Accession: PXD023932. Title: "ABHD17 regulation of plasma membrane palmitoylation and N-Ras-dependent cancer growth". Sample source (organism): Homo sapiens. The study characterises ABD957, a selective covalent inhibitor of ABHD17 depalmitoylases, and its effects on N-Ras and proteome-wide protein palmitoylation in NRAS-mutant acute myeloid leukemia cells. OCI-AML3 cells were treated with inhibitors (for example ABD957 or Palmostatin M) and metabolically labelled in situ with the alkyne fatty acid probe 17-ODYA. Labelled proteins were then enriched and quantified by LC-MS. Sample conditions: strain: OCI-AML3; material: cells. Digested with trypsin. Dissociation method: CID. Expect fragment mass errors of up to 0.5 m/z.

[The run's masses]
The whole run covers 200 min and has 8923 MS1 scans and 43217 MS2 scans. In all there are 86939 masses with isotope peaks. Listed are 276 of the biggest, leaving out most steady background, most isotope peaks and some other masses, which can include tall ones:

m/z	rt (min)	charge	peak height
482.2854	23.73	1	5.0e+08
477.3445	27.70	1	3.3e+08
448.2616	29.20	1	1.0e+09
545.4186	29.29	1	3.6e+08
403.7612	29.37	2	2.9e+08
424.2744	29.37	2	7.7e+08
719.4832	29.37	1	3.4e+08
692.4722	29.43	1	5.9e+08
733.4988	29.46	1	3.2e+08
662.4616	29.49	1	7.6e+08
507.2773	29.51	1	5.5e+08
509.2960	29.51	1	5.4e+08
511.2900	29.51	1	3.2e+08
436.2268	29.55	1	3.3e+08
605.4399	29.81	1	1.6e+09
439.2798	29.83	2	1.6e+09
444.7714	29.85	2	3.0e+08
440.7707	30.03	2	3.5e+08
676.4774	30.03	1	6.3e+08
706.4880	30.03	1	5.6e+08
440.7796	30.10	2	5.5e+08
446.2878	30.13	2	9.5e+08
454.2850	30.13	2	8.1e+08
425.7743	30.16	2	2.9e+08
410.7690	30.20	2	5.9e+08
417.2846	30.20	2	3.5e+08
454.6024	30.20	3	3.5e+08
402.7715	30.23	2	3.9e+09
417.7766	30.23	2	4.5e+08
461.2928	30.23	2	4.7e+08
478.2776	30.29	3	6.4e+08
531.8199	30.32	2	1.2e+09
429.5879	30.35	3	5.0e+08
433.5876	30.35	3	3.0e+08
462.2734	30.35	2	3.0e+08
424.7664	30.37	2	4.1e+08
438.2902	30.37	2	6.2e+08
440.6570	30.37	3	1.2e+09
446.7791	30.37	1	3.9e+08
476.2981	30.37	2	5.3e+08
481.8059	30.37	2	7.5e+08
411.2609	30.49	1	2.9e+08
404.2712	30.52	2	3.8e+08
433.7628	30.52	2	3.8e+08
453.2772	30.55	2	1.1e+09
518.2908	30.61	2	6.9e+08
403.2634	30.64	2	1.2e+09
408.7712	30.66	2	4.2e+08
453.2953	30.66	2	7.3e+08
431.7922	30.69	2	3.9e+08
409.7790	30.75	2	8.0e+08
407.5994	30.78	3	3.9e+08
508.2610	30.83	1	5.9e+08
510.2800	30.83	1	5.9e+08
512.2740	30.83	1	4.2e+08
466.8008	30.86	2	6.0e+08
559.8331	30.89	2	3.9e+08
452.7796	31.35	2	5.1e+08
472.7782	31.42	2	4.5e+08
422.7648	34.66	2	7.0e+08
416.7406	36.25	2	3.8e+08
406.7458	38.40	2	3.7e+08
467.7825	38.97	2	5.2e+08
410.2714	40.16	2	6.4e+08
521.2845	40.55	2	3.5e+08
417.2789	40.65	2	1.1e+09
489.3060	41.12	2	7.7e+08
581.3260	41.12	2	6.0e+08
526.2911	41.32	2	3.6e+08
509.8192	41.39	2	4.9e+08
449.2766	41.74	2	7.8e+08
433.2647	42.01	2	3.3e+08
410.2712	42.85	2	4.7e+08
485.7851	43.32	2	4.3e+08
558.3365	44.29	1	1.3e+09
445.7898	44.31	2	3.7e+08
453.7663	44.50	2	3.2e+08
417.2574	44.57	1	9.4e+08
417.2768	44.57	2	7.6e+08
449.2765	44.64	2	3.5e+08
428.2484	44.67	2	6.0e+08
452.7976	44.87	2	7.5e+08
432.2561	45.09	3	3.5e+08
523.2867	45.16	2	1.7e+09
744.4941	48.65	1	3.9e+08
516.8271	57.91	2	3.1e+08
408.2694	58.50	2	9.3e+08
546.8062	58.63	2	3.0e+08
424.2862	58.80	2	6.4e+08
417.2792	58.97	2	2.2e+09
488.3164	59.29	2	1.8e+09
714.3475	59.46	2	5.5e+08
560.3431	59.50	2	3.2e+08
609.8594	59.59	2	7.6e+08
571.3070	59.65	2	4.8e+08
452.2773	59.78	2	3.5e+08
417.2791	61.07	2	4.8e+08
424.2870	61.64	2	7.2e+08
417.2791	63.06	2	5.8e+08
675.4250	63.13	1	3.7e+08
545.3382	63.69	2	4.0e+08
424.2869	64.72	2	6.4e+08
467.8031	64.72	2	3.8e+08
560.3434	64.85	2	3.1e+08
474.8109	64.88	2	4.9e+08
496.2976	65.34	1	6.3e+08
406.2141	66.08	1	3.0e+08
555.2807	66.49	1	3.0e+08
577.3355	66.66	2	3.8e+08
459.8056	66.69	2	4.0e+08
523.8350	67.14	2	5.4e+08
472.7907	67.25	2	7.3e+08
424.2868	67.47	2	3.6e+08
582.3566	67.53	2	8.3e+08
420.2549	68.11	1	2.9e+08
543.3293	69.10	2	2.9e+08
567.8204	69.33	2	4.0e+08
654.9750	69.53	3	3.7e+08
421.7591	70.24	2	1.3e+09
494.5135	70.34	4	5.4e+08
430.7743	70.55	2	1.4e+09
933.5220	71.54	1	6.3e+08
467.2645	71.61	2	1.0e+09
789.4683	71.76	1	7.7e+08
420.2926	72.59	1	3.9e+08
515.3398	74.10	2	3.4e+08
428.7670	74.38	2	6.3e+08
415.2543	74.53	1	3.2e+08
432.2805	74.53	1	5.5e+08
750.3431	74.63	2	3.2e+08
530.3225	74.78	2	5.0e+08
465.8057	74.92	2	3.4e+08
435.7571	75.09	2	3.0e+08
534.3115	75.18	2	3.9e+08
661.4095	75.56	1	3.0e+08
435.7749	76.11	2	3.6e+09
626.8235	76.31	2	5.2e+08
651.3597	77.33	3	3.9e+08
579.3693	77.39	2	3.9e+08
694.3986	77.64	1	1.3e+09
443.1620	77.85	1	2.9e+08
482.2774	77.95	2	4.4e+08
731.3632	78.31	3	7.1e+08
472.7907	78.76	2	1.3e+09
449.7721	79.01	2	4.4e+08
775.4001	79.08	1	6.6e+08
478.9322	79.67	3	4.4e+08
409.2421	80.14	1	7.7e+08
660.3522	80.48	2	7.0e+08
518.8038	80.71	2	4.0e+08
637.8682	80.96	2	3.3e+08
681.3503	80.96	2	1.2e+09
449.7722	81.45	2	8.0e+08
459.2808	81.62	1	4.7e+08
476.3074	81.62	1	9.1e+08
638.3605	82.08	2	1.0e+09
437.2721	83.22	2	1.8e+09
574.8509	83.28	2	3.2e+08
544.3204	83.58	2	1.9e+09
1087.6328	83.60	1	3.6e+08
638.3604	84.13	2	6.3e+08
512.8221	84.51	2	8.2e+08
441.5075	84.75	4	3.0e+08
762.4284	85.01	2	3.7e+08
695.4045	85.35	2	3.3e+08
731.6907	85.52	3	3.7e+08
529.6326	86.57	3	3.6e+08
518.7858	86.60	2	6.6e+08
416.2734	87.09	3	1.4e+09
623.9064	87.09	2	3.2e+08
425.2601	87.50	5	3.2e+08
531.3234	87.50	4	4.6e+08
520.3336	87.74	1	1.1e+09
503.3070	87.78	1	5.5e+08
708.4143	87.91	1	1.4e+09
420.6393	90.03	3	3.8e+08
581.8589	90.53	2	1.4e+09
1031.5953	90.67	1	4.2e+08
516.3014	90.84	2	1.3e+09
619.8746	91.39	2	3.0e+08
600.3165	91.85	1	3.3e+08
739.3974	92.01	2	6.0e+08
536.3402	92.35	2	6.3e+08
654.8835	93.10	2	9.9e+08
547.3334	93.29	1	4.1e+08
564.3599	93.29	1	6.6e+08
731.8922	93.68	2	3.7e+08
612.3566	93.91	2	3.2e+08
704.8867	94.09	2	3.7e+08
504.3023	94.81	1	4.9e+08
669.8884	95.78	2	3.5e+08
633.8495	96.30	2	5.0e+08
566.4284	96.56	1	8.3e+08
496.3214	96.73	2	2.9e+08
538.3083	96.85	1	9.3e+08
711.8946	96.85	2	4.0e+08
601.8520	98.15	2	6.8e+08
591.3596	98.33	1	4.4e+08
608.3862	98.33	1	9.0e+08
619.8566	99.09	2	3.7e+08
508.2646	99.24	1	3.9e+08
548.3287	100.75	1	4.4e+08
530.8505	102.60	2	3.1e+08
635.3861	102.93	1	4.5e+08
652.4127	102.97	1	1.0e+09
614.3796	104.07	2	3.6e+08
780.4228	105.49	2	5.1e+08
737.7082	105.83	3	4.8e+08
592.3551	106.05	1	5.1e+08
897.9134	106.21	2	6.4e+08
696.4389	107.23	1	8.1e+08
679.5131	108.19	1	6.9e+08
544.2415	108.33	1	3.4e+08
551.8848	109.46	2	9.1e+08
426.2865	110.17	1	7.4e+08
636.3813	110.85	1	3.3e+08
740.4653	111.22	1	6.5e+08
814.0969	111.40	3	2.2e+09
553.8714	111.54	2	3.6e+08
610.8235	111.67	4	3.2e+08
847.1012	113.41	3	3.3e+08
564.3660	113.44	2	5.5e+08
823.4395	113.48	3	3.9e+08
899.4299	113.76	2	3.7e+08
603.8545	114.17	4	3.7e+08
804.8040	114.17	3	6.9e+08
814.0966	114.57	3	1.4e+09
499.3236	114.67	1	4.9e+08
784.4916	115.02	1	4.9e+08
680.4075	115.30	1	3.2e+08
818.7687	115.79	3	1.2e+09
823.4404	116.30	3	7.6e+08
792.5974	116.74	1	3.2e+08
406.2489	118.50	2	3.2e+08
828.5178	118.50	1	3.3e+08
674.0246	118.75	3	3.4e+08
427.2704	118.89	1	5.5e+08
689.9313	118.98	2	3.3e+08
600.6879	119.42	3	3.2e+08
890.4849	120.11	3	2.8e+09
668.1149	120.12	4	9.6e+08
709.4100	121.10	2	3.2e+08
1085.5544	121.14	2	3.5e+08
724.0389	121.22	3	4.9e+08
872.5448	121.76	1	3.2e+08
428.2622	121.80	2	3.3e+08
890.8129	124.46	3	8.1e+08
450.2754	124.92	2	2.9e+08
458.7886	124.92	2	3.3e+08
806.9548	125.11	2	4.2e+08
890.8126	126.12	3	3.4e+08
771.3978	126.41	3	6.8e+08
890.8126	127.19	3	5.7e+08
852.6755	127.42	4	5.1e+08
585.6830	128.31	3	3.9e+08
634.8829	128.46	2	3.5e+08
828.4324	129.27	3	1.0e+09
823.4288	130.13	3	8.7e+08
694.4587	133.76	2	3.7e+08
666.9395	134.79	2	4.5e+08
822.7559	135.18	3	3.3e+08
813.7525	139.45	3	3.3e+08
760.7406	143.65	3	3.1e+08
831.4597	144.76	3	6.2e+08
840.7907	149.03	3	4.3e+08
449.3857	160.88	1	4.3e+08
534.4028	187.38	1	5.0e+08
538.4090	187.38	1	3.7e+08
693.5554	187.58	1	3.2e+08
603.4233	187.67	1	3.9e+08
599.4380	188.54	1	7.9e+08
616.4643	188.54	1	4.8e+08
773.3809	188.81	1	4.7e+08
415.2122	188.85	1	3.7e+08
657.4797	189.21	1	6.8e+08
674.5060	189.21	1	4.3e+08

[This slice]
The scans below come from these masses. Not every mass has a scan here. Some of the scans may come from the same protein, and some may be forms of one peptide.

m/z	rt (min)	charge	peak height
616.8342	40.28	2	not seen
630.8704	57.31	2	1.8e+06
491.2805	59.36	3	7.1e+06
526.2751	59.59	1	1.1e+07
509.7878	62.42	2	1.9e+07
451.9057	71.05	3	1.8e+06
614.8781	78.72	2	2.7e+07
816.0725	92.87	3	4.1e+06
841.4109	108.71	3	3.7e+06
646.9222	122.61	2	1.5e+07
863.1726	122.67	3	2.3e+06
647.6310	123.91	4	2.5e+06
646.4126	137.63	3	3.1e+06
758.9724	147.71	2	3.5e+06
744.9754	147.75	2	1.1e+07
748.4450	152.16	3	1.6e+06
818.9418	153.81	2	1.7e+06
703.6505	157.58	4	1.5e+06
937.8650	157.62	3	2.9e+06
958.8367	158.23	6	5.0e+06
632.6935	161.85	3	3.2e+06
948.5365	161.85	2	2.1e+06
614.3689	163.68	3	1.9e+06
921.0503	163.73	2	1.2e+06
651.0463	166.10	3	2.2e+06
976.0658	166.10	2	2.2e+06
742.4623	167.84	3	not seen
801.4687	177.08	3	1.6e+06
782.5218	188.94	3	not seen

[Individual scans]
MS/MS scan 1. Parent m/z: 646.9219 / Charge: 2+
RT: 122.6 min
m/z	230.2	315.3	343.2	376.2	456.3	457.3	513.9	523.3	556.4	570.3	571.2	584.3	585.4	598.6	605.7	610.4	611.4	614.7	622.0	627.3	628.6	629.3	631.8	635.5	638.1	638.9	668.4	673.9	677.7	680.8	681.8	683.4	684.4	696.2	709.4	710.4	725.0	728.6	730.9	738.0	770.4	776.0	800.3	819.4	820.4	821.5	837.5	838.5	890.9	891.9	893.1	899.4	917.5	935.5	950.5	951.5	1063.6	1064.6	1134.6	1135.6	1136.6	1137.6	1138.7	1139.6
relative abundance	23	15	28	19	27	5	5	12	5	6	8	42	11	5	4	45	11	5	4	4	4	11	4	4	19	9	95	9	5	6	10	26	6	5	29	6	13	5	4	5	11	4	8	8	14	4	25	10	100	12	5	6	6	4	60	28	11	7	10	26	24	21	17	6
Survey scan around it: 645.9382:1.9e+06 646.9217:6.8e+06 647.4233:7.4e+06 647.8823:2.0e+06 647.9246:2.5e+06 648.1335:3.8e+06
Fragment assignments: y1 +K[+229.1629] at 376.2; y2 +F at 523.3; y3 +S at 610.4; y4 +V at 709.4; y5 +Q at 837.5; y6 +L at 950.5; b1 +[+229.1629]-I at 343.2; b2 +L at 456.3; b3 +Q at 584.3; b4 +V at 683.4; b5 +S at 770.4; b6 +F at 917.5; y5-NH3 at 820.4; a1 at 315.3; a3 at 556.4; prec-H2O++ at 638.1; b2 isotope at 457.3; b3 isotope at 585.4; y3 isotope at 611.4; b4 isotope at 684.4; y4 isotope at 710.4; y5-NH3 isotope at 821.5; y5 isotope at 838.5; y6 isotope at 951.5
Best hit: [+229.1629]-ILQVSFK[+229.1629] - 99%

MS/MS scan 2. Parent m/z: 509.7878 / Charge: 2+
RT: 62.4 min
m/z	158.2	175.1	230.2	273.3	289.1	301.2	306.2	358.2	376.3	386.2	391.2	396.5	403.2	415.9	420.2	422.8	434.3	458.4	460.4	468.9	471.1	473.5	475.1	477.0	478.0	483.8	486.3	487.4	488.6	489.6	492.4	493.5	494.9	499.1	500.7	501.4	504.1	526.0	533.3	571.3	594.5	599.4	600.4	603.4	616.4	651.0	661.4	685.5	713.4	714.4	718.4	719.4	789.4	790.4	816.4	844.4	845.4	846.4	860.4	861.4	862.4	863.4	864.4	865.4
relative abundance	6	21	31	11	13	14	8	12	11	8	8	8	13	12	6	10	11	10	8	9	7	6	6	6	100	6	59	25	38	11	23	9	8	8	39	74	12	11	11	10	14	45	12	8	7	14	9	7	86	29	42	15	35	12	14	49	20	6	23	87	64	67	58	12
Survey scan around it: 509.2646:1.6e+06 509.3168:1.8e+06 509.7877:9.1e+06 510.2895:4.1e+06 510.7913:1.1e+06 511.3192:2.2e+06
Fragment assignments: y1 +R at 175.1; y2 +M at 306.2; y3 +N at 420.2; y4 +L at 533.3; y5 +Q at 661.4; y6 +G at 718.4; b1 +[+229.1629]-A at 301.2; b2 +G at 358.2; b3 +Q at 486.3; b4 +L at 599.4; b5 +N at 713.4; b6 +M at 844.4; y1-NH3 at 158.2; y2-NH3 at 289.1; y3-NH3 at 403.2; a1 at 273.3; a3 at 458.4; a4 at 571.3; a5 at 685.5; prec-H2O++ at 500.7; b3 isotope at 487.4; b4 isotope at 600.4; b5 isotope at 714.4; y6 isotope at 719.4; b6 isotope at 845.4
Best hit: [+229.1629]-AGQLNMR - 99%

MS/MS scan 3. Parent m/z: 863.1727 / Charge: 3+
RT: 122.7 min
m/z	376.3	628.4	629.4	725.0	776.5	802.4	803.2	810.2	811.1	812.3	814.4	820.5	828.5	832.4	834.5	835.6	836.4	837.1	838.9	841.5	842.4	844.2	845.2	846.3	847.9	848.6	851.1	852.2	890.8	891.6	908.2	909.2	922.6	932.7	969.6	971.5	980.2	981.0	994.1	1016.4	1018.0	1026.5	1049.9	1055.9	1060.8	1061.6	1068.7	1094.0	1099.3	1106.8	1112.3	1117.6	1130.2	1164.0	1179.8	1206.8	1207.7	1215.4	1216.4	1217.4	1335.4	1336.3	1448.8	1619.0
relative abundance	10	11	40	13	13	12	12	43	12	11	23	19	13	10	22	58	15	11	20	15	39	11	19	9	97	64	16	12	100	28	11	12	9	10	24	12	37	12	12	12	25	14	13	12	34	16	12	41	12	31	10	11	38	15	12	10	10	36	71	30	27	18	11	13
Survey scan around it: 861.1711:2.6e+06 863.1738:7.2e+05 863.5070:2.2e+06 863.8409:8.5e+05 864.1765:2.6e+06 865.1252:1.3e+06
Fragment assignments: y1 +K[+229.1629] at 376.3; y4 +PGV at 629.4; y11 at 1448.8; y11++ at 725.0; y13 +GL at 1619.0; y13++ at 810.2; y17++ at 1016.4; y19++ +NN at 1130.2; b4 at 628.4; b7 +S[+27.9949]LI at 969.6; b8 +G at 1026.5; b16++ at 980.2; b19++ +PGV at 1106.8
Best hit: [+229.1629]-VNNAS[+27.9949]LIGLGYTQTLRPGVK[+229.1629] - 35%

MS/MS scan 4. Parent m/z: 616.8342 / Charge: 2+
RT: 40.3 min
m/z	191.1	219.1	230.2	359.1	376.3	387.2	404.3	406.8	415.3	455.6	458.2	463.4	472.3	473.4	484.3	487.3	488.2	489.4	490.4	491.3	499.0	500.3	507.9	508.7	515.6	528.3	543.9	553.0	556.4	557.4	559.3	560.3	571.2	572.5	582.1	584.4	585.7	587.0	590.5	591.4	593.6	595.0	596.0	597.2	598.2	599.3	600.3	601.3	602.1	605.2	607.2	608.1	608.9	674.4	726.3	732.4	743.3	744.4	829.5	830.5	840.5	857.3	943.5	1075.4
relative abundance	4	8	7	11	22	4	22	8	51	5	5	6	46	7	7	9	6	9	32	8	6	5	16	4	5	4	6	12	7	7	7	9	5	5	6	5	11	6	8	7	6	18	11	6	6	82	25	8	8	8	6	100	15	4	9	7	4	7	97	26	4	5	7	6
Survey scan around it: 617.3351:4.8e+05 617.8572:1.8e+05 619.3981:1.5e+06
Fragment assignments: y1 +K[+229.1629] at 376.3; y2 +N at 490.4; y4 +NQ at 732.4; y5 +P at 829.5; y5++ at 415.3; y6 +N at 943.5; y7++ +A at 507.9; b2 +FA at 219.1; b4 +AN at 404.3; b7 +PNQ at 743.3; b8 +N at 857.3; b4-NH3 at 387.2; b6-NH3 at 598.2; b7-NH3 at 726.3; b8-NH3 at 840.5; a2 at 191.1; y2-H2O or y6++ at 472.3; prec-H2O++ at 608.1; y2 isotope at 491.3; y5 isotope at 830.5
Best hit: FAANPNQNK[+229.1629] - 99%

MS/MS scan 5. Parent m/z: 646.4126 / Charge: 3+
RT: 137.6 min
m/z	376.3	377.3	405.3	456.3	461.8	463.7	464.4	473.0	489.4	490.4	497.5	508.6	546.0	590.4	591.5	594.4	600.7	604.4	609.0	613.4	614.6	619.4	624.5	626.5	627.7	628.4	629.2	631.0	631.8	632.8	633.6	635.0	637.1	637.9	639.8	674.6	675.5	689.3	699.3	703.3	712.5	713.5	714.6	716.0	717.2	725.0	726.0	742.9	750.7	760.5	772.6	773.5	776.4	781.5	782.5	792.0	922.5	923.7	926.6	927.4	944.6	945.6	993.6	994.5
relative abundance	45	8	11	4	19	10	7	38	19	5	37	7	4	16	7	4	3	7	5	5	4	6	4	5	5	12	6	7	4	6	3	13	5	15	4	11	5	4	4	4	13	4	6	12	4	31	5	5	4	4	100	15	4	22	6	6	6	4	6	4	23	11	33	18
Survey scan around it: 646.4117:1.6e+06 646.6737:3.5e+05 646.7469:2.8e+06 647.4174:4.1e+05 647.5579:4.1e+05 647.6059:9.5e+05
Fragment assignments: y1 +K[+229.1629] at 376.3; y2 +L at 489.4; y3 +T at 590.4; y5 +GL at 760.5; y7 +PS at 944.6; y7++ at 473.0; y10++ +PLA at 613.4; b2 +[+229.1629]-LL at 456.3; b4 +QQ at 712.5; b5++ +P at 405.3; b6++ +L at 461.8; b7 +A at 993.6; b7++ at 497.5; b11++ at 674.6; b12++ +T at 725.0; b13++ +L at 781.5; b12-H2O++ at 716.0; b13-H2O++ at 772.6; y1 isotope at 377.3; y2 isotope at 490.4; y3 isotope at 591.5; b4 isotope at 713.5; y7 isotope at 945.6; b7 isotope at 994.5
Best hit: [+229.1629]-LLQQPLAPSGLTLK[+229.1629] - 99%

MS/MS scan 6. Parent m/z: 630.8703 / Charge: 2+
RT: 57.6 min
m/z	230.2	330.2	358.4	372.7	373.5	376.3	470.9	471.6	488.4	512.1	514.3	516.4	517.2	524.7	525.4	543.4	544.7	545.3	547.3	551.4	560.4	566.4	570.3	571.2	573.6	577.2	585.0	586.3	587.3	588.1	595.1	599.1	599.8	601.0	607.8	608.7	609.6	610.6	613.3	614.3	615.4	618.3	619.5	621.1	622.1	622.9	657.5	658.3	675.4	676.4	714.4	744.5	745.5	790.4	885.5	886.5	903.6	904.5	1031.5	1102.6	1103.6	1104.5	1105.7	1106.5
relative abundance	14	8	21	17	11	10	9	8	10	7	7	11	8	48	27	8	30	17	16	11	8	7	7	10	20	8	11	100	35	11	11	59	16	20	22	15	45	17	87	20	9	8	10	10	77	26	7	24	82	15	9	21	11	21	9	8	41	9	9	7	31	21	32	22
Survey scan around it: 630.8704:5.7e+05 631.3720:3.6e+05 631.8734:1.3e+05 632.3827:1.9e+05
Fragment assignments: y1 +K[+229.1629] at 376.3; y3 +GN at 547.3; y4 +Q at 675.4; y5 +D at 790.4; y6 +L at 903.6; b3 +[+229.1629]-QLD at 586.3; b4 +Q at 714.4; b6 +GN at 885.5; y4-H2O at 657.5; a1 at 330.2; b1 or y1-H2O at 358.4; prec-H2O++ at 622.1; b3 isotope at 587.3; y4 isotope at 676.4; y6 isotope at 904.5
Best hit: [+229.1629]-QLDQGNK[+229.1629] - 99%

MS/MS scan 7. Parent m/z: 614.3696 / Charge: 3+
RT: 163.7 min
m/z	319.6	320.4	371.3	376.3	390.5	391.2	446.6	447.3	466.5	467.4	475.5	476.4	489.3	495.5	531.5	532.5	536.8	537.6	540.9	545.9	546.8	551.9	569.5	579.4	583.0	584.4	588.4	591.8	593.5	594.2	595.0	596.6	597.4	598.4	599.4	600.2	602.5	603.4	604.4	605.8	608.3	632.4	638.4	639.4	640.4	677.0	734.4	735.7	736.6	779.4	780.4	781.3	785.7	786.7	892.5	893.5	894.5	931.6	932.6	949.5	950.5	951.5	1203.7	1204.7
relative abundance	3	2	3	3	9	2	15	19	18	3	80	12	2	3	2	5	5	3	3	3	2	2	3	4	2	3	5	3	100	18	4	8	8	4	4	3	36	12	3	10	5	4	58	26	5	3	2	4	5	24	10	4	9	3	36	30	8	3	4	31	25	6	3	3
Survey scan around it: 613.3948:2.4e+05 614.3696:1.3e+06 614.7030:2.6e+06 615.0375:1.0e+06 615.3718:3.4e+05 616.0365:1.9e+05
Fragment assignments: y3 +VPR at 371.3; y6 +PGL at 638.4; y7++ +I at 376.3; y9 +PT at 949.5; y9++ at 475.5; y11++ +FI at 605.8; b4 at 632.4; b5 +F at 779.4; b5++ at 390.5; b6 +I at 892.5; b7++ +P at 495.5; b8++ +T at 545.9; b9 +I at 1203.7; b9++ at 602.5; b13++ at 785.7; y7-NH3 at 734.4; y11-H2O++ at 596.6; b9-H2O++ at 593.5; y6 isotope at 639.4; b5 isotope at 780.4
Best hit: [+229.1629]-SAPFFIPTIPGLVPR - 99%

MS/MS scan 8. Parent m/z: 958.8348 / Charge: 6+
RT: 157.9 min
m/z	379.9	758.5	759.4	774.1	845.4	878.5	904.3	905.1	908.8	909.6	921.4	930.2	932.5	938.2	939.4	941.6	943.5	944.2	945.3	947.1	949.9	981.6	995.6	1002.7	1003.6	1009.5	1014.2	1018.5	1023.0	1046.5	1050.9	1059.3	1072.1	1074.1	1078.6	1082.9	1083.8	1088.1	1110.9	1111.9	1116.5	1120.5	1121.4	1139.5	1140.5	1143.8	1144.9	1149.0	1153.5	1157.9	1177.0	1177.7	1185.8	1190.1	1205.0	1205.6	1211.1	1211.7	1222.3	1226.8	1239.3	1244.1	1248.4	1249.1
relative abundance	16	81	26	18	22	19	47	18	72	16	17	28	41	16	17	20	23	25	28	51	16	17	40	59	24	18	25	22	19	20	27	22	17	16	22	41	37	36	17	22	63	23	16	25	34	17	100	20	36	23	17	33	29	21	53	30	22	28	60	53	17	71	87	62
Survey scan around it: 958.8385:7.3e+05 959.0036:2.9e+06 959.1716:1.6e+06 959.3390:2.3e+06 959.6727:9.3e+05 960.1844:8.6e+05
Fragment assignments: no assignments
Best hit: no peptide assigned

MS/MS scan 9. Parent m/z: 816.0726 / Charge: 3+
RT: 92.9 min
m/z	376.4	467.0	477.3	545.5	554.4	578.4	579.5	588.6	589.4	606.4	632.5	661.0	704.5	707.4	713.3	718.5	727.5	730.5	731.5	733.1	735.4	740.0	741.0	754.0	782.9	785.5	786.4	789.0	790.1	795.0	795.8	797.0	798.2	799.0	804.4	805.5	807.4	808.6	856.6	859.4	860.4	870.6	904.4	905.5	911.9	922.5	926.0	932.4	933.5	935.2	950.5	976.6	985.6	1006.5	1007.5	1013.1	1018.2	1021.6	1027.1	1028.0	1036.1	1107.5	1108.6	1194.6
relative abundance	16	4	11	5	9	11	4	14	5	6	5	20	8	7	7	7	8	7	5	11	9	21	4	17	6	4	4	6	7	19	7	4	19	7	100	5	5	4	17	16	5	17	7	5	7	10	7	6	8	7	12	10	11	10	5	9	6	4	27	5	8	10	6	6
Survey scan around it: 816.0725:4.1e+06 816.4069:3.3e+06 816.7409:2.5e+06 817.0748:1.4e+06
Fragment assignments: y1 +K[+229.1629] at 376.4; y2 +T at 477.3; y3 +T[+27.9949] at 606.4; y4 +E at 735.4; y6 +NT at 950.5; y7 +A at 1021.6; b7 at 1006.5; b8 +T at 1107.5; b8++ at 554.4; b9 +S at 1194.6; b15++ at 856.6; b17++ +ET[+27.9949] at 985.6; b18++ +T at 1036.1; y6-H2O at 932.4; y6-NH3 at 933.5; b11-H2O++ at 661.0; b12-H2O++ at 704.5; b13-H2O++ at 740.0; b16-H2O++ at 911.9; b17-H2O++ at 976.6; b18-H2O++ at 1027.1; b6 or y14++ at 859.4; b7 isotope at 1007.5
Best hit: [+229.1629]-SENGLEFTSSGSANTET[+27.9949]TK[+229.1629] - 25%; or [+229.1629]-SENGLEFTSSGS[+27.9949]ANTETTK[+229.1629] - 20%; or [+229.1629]-SENGLEFTSS[+27.9949]GSANTETTK[+229.1629] - 20%; or [+229.1629]-SENGLEFTSSGSANT[+27.9949]ETTK[+229.1629] - 15%
The doubt is over which residue is modified.

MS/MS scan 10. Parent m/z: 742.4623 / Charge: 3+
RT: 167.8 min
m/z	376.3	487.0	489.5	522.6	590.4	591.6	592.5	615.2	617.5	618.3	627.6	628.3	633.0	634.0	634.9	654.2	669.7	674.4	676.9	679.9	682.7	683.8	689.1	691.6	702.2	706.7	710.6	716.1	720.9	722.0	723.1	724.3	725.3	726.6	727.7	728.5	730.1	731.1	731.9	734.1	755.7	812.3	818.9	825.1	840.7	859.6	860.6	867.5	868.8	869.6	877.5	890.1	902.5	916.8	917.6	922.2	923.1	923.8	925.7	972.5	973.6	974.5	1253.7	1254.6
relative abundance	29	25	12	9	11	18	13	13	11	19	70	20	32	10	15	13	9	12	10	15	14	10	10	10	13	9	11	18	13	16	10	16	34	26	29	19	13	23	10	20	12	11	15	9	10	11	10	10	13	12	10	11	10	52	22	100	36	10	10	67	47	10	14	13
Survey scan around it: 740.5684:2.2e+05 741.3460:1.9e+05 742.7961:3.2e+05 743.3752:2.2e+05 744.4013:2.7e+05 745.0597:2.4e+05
Relative to scan 5, this peptide measures about 288.15 Da heavier. Recurring here: scan 5's y1 and y2. Moved by the same mass, divided by the ion's charge: scan 5's b13++ to 925.7 (b15++ here).
Fragment assignments: y1 +K[+229.1629] at 376.3; y2 +L at 489.5; y3 +T[+27.9949] at 618.3; y8++ at 522.6; y11++ +QPL at 691.6; y12++ +Q at 755.7; y13++ +L at 812.3; b15++ at 925.7; b15-H2O++ at 916.8; y10++ or b9++ at 627.6; b14++ or y14++ at 868.8; y7 or b6 at 972.5; b9 or y10 at 1253.7
Best hit: [+229.1629]-LFLLQQPLAPSGLT[+27.9949]LK[+229.1629] - 60%; or [+229.1629]-LFLLQQPLAPS[+27.9949]GLTLK[+229.1629] - 25%
The doubt is over which residue is modified.

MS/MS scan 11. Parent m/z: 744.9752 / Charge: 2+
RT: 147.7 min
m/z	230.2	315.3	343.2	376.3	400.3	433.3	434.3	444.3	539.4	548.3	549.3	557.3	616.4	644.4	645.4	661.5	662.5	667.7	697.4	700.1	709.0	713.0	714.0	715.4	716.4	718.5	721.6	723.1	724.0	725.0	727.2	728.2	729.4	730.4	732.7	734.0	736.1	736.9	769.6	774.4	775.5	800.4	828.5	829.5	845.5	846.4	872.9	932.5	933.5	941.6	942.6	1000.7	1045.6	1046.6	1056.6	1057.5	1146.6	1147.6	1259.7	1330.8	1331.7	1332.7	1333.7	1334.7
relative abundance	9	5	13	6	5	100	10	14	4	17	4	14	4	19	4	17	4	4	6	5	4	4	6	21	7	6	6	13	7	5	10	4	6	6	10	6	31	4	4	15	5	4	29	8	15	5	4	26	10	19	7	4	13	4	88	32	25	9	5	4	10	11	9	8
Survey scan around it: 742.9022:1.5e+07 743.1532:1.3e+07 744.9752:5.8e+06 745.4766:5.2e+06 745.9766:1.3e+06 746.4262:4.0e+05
Fragment assignments: y1 +K[+229.1629] at 376.3; y2 +G at 433.3; y3 +D at 548.3; y4 +L at 661.5; y5 +L at 774.4; y6 +A at 845.5; y7 +S at 932.5; y8 +L at 1045.6; y9 +T at 1146.6; b1 +[+229.1629]-L at 343.2; b2 +T at 444.3; b3 +L at 557.3; b4 +S at 644.4; b5 +A at 715.4; b6 +L at 828.5; b7 +L at 941.6; b8 +D at 1056.6; b3-H2O at 539.4; b5-H2O at 697.4; a1 at 315.3; a4 at 616.4; prec-H2O++ at 736.1; y2 isotope at 434.3; y3 isotope at 549.3; b4 isotope at 645.4; y4 isotope at 662.5; b5 isotope at 716.4; y5 isotope at 775.5; b6 isotope at 829.5; y6 isotope at 846.4; y7 isotope at 933.5; b7 isotope at 942.6; y8 isotope at 1046.6; b8 isotope at 1057.5; y9 isotope at 1147.6
Best hit: [+229.1629]-LTLSALLDGK[+229.1629] - 50%; or [+229.1629]-LTLSALIDGK[+229.1629] - 50%
The sequence fits with Ile and with Leu.

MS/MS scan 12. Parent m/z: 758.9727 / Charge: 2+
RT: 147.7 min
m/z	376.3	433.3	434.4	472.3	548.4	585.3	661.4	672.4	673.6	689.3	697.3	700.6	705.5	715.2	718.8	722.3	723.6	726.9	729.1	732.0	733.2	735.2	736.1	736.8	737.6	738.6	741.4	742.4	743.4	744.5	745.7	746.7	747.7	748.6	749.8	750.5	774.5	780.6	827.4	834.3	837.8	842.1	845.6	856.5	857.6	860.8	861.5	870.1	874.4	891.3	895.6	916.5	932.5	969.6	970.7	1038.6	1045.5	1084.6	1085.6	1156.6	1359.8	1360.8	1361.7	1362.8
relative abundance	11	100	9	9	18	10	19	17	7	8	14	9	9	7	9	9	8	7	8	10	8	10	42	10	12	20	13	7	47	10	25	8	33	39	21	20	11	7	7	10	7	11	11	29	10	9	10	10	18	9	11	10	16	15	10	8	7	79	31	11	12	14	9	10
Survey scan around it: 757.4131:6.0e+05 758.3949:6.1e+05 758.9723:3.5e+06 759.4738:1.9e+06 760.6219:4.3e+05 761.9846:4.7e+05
Fragment assignments: y1 +K[+229.1629] at 376.3; y2 +G at 433.3; y3 +D at 548.4; y4 +L at 661.4; y5 +L at 774.5; y6 +A at 845.6; y7 +S at 932.5; y8 +L at 1045.5; b2 +[+229.1629]-LT[+27.9949] at 472.3; b3 +L at 585.3; b4 +S at 672.4; b5 +A at 743.4; b6 +L at 856.5; b7 +L at 969.6; b8 +D at 1084.6; y6-H2O at 827.4; y2 isotope at 434.4; b5 isotope at 744.5; b6 isotope at 857.6; b7 isotope at 970.7; b8 isotope at 1085.6
Best hit: [+229.1629]-LT[+27.9949]LSALLDGK[+229.1629] - 45%; or [+229.1629]-LT[+27.9949]LSALIDGK[+229.1629] - 45%
The sequence fits with Ile and with Leu.

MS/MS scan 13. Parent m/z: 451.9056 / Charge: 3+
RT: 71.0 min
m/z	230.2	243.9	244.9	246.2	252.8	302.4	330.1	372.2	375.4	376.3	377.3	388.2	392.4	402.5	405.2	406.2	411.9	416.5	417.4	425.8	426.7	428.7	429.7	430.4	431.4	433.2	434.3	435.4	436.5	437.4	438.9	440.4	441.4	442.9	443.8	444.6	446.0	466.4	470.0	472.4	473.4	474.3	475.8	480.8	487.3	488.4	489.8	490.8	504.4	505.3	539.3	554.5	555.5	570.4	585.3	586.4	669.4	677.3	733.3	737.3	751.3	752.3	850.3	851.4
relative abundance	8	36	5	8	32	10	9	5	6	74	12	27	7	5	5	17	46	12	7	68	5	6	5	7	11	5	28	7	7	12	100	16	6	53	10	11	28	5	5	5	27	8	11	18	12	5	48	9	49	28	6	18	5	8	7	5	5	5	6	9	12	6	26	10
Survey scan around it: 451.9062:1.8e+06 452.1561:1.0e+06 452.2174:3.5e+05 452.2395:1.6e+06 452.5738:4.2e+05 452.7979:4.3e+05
Fragment assignments: y1 +K[+229.1629] at 376.3; y2 +Q at 504.4; y2++ at 252.8; y3++ +V at 302.4; b3 +SFH at 372.2; b4 +T at 473.4; b6 +YD at 751.3; b7 +V at 850.3; b7++ at 425.8; b8++ +Q at 489.8; y2-NH3 at 487.3; b8-H2O++ at 480.8; prec-H2O+++ at 446.0; y1 isotope at 377.3; b4 isotope at 474.3; y2-NH3 isotope at 488.4; b6 isotope at 752.3; b7 isotope at 851.4
Best hit: SFHTYDVQK[+229.1629] - 95%

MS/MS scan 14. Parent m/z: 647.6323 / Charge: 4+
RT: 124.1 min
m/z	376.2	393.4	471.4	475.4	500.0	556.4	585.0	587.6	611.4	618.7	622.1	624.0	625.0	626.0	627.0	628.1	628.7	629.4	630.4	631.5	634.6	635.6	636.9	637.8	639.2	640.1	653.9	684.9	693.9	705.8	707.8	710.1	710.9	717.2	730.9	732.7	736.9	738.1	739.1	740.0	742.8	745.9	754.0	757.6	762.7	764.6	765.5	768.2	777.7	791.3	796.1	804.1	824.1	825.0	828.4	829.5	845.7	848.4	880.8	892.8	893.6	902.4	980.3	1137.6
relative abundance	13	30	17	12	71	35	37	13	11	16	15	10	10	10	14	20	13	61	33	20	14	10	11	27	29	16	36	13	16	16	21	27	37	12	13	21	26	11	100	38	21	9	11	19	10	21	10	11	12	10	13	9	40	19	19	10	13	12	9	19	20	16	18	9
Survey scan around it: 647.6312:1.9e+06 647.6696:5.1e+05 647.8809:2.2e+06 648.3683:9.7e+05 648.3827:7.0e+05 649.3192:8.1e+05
Fragment assignments: y1 +K[+229.1629] at 376.2; y2 +V at 475.4; y4 +PG at 629.4; y5++ +R at 393.4; y11++ at 739.1; y13++ +GL at 824.1; y14++ +I at 880.8; b6 at 828.4; b9++ +IGL at 556.4; b10++ +G at 585.0; b12++ +YT[+27.9949] at 730.9; b14++ +QT at 845.7; y4 isotope at 630.4; b6 isotope at 829.5
Best hit: [+229.1629]-VNNASLIGLGYT[+27.9949]QTLRPGVK[+229.1629] - 45%; or [+229.1629]-VNNASLIGLGYTQT[+27.9949]LRPGVK[+229.1629] - 40%
The doubt is over which residue is modified.

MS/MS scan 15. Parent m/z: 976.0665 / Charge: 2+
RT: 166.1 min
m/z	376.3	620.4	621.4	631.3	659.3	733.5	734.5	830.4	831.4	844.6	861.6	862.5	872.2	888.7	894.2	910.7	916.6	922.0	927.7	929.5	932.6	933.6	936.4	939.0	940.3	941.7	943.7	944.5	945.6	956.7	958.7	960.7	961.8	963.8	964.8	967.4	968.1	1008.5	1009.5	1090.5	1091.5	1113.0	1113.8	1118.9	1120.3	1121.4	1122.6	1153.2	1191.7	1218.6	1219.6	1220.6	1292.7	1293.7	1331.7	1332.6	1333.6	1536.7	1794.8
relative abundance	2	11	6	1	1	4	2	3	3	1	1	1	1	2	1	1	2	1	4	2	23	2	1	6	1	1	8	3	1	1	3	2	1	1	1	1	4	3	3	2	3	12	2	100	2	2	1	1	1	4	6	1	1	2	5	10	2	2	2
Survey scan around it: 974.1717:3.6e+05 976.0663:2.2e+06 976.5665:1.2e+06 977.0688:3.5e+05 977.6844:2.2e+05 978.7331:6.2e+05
Fragment assignments: y1 +K[+229.1629] at 376.3; y3 +PF at 620.4; y4 +L at 733.5; y5 +Q at 861.6; y6 +F at 1008.5; b6 at 830.4; b7 +I at 943.7; b9 +FQ at 1218.6; b10 +L at 1331.7; y4 isotope at 734.5
Best hit: [+229.1629]-SVGWGNIFQLPFK[+229.1629] - 90%

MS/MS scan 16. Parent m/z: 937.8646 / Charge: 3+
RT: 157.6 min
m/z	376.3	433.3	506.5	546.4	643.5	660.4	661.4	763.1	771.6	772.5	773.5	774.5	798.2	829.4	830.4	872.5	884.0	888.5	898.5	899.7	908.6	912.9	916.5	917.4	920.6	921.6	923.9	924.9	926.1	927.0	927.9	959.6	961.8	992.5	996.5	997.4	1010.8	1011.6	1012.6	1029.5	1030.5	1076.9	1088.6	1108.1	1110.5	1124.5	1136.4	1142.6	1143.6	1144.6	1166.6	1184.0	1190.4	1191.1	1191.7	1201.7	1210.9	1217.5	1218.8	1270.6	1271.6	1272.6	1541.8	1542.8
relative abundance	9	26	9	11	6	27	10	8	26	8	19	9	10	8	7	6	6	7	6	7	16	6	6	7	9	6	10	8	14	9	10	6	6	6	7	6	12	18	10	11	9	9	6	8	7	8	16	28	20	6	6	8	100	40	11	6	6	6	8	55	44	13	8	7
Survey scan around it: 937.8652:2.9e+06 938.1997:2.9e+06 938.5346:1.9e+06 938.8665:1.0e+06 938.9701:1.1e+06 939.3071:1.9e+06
Fragment assignments: y1 +K[+229.1629] at 376.3; y2 +G at 433.3; y3 +L at 546.4; y4 +N at 660.4; y5 +L at 773.5; y6 +V at 872.5; y7 +S at 959.6; y8 +E at 1088.6; y9 +E at 1217.5; y12 +PQV at 1541.8; y12++ at 771.6; b5 at 829.4; b6 +S at 916.5; b7 +L at 1029.5; b8 +L at 1142.6; b9 +Q at 1270.6; b12++ +PQV at 798.2; b17++ at 1076.9; b19++ +NL at 1190.4; b20++ +G at 1218.8; y4-NH3 at 643.5; b6-H2O at 898.5; a6 at 888.5; y4 isotope at 661.4; y5 isotope at 774.5; b7 isotope at 1030.5; b8 isotope at 1143.6; b9 isotope at 1271.6; y12 isotope at 1542.8
Best hit: [+229.1629]-EVEEISLLQPQVEESVLNLGK[+229.1629] - 99%

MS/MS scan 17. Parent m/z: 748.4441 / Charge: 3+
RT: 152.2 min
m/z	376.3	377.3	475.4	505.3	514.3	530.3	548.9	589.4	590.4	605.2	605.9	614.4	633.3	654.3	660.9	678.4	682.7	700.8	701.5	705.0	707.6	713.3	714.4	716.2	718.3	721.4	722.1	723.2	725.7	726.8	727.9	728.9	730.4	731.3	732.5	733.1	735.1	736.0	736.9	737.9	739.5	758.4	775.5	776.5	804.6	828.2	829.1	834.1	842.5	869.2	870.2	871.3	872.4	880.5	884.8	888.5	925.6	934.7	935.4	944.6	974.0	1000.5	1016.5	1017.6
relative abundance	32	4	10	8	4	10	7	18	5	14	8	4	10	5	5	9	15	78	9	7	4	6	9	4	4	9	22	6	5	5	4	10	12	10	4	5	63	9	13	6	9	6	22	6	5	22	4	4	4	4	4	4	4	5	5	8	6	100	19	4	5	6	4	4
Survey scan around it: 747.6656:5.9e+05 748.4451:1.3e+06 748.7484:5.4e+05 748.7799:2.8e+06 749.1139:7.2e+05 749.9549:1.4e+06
Fragment assignments: y1 +K[+229.1629] at 376.3; y2 +V at 475.4; y3 +N at 589.4; y4 +W at 775.5; y5 +L at 888.5; y6 +Q at 1016.5; b6 at 842.5; b11++ at 678.4; b12++ +L at 735.1; b13++ +W at 828.2; b15++ +NV at 934.7; b8-H2O++ at 505.3; y1 isotope at 377.3; y3 isotope at 590.4; y4 isotope at 776.5
Best hit: [+229.1629]-ILLGSEQGSLQLWNVK[+229.1629] - 90%

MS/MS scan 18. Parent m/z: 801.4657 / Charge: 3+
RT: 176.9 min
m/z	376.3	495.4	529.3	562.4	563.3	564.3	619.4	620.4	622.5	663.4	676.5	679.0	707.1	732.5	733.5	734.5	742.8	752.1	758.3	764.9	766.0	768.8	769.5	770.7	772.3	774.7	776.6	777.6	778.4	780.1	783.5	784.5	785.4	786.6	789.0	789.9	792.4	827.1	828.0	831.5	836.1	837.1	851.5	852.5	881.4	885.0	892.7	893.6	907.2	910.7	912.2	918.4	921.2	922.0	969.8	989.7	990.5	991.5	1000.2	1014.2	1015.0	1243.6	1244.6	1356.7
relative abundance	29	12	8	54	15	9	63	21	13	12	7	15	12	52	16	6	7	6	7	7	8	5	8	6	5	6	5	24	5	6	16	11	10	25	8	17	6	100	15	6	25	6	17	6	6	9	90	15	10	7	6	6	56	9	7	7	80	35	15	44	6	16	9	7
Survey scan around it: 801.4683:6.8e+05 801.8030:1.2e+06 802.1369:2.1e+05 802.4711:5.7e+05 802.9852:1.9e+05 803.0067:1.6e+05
Fragment assignments: y1 +K[+229.1629] at 376.3; y2 +W at 562.4; y3 +G at 619.4; y4 +I at 732.5; y5 +V at 831.5; y11++ at 707.1; b6 at 990.5; b9 +PGV at 1243.6; b9++ at 622.5; b10 +I at 1356.7; b10++ at 679.0; b12++ +QS at 786.6; b13++ +V at 836.1; b14++ +I at 892.7; b15++ +G at 921.2; b16++ +W at 1014.2; b12-H2O++ at 777.6; b13-H2O++ at 827.1; b15-H2O++ at 912.2; y2 isotope at 563.3; y3 isotope at 620.4; y4 isotope at 733.5; b6 isotope at 991.5; b9 isotope at 1244.6
Best hit: [+229.1629]-LQEYNIPGVIQSVIGWK[+229.1629] - 99%

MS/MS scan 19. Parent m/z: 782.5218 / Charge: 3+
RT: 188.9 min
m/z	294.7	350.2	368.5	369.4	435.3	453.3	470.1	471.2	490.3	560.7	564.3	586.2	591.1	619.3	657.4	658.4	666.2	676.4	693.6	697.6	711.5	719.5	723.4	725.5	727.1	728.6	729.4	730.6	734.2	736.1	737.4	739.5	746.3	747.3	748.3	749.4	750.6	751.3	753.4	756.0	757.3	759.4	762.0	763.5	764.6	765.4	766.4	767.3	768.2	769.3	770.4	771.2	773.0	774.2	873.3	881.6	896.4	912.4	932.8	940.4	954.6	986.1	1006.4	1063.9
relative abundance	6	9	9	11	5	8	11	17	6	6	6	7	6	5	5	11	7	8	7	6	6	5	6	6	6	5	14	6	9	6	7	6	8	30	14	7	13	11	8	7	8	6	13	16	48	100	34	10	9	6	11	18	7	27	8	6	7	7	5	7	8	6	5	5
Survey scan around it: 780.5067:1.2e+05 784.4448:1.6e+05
Fragment assignments: no assignments
Best hit: unknown

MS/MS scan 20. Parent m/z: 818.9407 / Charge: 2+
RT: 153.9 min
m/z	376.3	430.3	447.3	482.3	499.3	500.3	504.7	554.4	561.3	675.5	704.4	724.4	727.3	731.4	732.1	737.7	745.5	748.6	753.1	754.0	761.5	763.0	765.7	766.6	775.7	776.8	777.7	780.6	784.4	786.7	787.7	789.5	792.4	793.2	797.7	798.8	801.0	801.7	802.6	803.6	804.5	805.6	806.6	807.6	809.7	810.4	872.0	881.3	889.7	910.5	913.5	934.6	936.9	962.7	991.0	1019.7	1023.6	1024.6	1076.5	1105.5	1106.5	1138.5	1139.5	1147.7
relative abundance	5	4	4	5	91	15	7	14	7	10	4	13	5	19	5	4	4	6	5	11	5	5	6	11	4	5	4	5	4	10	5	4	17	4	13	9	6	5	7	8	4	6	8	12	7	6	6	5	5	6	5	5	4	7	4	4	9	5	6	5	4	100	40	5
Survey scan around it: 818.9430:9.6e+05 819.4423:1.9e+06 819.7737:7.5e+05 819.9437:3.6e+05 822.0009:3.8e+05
Fragment assignments: y4 at 499.3; y6 +LD at 727.3; y7 +W at 913.5; y8 +Y at 1076.5; b2 +[+229.1629]-SL at 430.3; b3 +M at 561.3; b4 +Y at 724.4; b5 +W at 910.5; b6 +L at 1023.6; b7 +D at 1138.5; y4-NH3 at 482.3; y4 isotope at 500.3; b6 isotope at 1024.6; b7 isotope at 1139.5
Best hit: [+229.1629]-SLMYWLDPNLR - 99%

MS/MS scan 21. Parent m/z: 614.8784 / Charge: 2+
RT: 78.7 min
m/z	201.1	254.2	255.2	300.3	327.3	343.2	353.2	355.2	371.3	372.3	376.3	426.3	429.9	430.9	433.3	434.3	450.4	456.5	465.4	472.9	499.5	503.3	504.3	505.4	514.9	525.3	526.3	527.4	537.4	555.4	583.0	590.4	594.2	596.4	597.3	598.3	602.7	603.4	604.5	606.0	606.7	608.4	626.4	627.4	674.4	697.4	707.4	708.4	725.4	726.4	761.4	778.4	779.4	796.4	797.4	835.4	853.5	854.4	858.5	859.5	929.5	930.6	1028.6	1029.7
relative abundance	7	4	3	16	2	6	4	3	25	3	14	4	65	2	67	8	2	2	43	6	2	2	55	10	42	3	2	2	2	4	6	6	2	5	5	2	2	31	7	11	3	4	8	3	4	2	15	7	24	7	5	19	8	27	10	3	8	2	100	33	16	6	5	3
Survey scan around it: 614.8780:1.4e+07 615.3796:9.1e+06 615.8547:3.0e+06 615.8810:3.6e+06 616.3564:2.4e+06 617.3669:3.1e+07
Fragment assignments: y1 +K[+229.1629] at 376.3; y2 +G at 433.3; y3 +A at 504.3; y4 +V at 603.4; y5 +A at 674.4; y6 +S at 761.4; y7 +P at 858.5; y7++ at 429.9; y8 +A at 929.5; y8++ at 465.4; y9 +V at 1028.6; y9++ at 514.9; b2 +TV at 201.1; b3 +V at 300.3; b4 +A at 371.3; b6 +PS at 555.4; b7 +A at 626.4; b8 +V at 725.4; b9 +A at 796.4; b10 +G at 853.5; b4-H2O at 353.2; b5-H2O at 450.4; b6-H2O at 537.4; b7-H2O at 608.4; b8-H2O at 707.4; b9-H2O at 778.4; b10-H2O at 835.4; a4 at 343.2; prec-H2O++ at 606.0; b4 isotope at 372.3; y2 isotope at 434.3; y3 isotope at 505.4; y4 isotope at 604.5; b7 isotope at 627.4; b8-H2O isotope at 708.4; b8 isotope at 726.4; b9-H2O isotope at 779.4; b9 isotope at 797.4; b10 isotope at 854.4; y7 isotope at 859.5; y8 isotope at 930.6; y9 isotope at 1029.7
Best hit: TVVAPSAVAGK[+229.1629] - 99%

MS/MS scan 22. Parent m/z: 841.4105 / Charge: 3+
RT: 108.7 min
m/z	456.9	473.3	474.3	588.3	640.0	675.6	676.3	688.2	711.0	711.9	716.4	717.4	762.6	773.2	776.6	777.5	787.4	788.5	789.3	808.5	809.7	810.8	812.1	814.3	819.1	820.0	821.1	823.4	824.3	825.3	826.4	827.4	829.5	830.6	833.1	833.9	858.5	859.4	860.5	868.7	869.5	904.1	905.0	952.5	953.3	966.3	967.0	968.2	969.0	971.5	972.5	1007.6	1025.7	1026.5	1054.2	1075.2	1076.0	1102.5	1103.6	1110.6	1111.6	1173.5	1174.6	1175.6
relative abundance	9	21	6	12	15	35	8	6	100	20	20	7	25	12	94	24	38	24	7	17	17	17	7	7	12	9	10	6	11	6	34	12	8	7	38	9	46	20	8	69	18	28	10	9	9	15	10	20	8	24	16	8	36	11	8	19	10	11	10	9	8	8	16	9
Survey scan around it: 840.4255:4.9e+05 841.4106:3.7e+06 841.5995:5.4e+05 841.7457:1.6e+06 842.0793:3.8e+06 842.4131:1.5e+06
Fragment assignments: y4 at 473.3; y5 +D at 588.3; y6 +Q at 716.4; y7 +A at 787.4; y8 +A at 858.5; y9 +L at 971.5; y11 +AM at 1173.5; y19++ at 1054.2; b9++ at 640.0; b10++ +A at 675.6; b11++ +A at 711.0; b12++ +M at 776.6; b13++ +L at 833.1; b14++ +A at 868.7; b15++ +A at 904.1; b16++ +Q at 968.2; b17++ +D at 1025.7; b18++ +V at 1075.2; b19++ +A at 1110.6; b20++ +Q at 1174.6; y10 or y20-H2O++ at 1102.5; y4 isotope at 474.3; y6 isotope at 717.4; y8 isotope at 859.4; y9 isotope at 972.5
Best hit: [+229.1629]-ADRDESS[+27.9949]PYAAMLAAQDVAQR - 45%; or [+229.1629]-ADRDES[+27.9949]SPYAAMLAAQDVAQR - 35%
The doubt is over which residue is modified.

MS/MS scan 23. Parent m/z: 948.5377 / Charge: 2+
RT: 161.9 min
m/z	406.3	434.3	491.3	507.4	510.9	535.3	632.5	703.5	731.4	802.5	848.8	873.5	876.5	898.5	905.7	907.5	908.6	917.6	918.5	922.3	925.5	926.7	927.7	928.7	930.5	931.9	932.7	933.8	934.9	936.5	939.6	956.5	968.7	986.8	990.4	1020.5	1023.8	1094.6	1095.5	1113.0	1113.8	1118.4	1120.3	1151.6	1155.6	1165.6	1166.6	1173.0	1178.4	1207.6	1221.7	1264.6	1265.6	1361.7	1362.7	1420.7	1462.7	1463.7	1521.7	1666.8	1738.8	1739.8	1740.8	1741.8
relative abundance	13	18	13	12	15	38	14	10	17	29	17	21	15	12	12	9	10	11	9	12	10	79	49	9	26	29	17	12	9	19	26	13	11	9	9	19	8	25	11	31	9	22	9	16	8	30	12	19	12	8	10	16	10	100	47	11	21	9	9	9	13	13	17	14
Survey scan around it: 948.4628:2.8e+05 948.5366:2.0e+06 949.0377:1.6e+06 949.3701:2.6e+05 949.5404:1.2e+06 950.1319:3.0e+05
Fragment assignments: y8 at 876.5; y10 +FA at 1094.6; y11 +A at 1165.6; y13 +PV at 1361.7; y14 +T at 1462.7; b2 +[+229.1629]-GF at 434.3; b3 +T at 535.3; b5 +PV at 731.4; b6 +A at 802.5; b8 +FA at 1020.5; b9 +M at 1151.6; b12 +LGV at 1420.7; b13 +T at 1521.7; a2 at 406.3; a3 at 507.4; a5 at 703.5; y6 or b4 at 632.5; y12 or b10 at 1264.6; prec-H2O++ at 939.6; y10 isotope at 1095.5; y11 isotope at 1166.6; y13 isotope at 1362.7; y14 isotope at 1463.7
Best hit: [+229.1629]-GFTPVAFAMLGVTTVR - 98%

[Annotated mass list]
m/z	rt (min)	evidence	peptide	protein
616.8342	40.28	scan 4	FAANPNQNK[+229.1629]	ELAVL1
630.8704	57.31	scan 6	[+229.1629]-QLDQGNK[+229.1629]	SPART
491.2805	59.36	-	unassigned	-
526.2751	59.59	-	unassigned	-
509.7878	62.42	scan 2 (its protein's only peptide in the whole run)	[+229.1629]-AGQLNMR	SLC30A1 (rests on one peptide)
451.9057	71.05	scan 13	SFHTYDVQK[+229.1629]	WDR36
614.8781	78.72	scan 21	TVVAPSAVAGK[+229.1629]	NDUFB11
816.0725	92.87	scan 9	[+229.1629]-SENGLEFTSSGSANTET[+27.9949]TK[+229.1629] (only a guess)	VDAC1, if the peptide is right
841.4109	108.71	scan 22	[+229.1629]-ADRDESS[+27.9949]PYAAMLAAQDVAQR (only a guess)	RPS14, if the peptide is right
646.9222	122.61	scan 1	[+229.1629]-ILQVSFK[+229.1629]	ELAVL1
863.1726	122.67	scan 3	[+229.1629]-VNNAS[+27.9949]LIGLGYTQTLRPGVK[+229.1629] (only a guess)	VDAC3, if the peptide is right
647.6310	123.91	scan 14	[+229.1629]-VNNASLIGLGYT[+27.9949]QTLRPGVK[+229.1629] (site uncertain)	VDAC3
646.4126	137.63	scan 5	[+229.1629]-LLQQPLAPSGLTLK[+229.1629]	RHBDD2
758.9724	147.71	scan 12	[+229.1629]-LT[+27.9949]LSALLDGK[+229.1629] (I or L uncertain)	VDAC1 (or a close relative)
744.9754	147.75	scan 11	[+229.1629]-LTLSALLDGK[+229.1629] (I or L uncertain)	VDAC1 (or a close relative)
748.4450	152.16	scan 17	[+229.1629]-ILLGSEQGSLQLWNVK[+229.1629]	WDR36
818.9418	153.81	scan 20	[+229.1629]-SLMYWLDPNLR	PTDSS1
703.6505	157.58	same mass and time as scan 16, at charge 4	[+229.1629]-EVEEISLLQPQVEESVLNLGK[+229.1629]	NOP56
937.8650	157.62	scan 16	[+229.1629]-EVEEISLLQPQVEESVLNLGK[+229.1629]	NOP56
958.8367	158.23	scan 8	unassigned	-
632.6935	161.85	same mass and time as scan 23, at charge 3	[+229.1629]-GFTPVAFAMLGVTTVR	RHBDD2
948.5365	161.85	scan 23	[+229.1629]-GFTPVAFAMLGVTTVR	RHBDD2
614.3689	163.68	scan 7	[+229.1629]-SAPFFIPTIPGLVPR	WDR36
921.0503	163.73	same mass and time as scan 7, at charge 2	[+229.1629]-SAPFFIPTIPGLVPR	WDR36
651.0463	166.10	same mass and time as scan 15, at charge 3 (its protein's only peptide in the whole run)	[+229.1629]-SVGWGNIFQLPFK[+229.1629]	UNC93B1 (rests on one peptide)
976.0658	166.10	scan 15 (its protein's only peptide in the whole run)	[+229.1629]-SVGWGNIFQLPFK[+229.1629]	UNC93B1 (rests on one peptide)
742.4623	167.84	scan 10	[+229.1629]-LFLLQQPLAPSGLT[+27.9949]LK[+229.1629] (site uncertain)	RHBDD2
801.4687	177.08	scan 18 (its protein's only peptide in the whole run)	[+229.1629]-LQEYNIPGVIQSVIGWK[+229.1629]	CDS2 (rests on one peptide)
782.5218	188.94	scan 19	unassigned	-

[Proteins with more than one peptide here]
- Scans 1 and 4: 2 peptides of ELAV-like protein 1 (ELAVL1, Q15717). These scans cover residues 183-191 and 314-320 of its 326 residues.
- Scans 5, 10 and 23: 3 peptides of Rhomboid domain-containing protein 2 (RHBDD2, Q6NTF9). These scans cover residues 36-51 and 134-149 of its 364 residues.
- Scans 7, 13 and 17: 3 peptides of WD repeat-containing protein 36 (WDR36, Q8NI36). These scans cover residues 49-57, 164-179 and 730-744 of its 895 residues.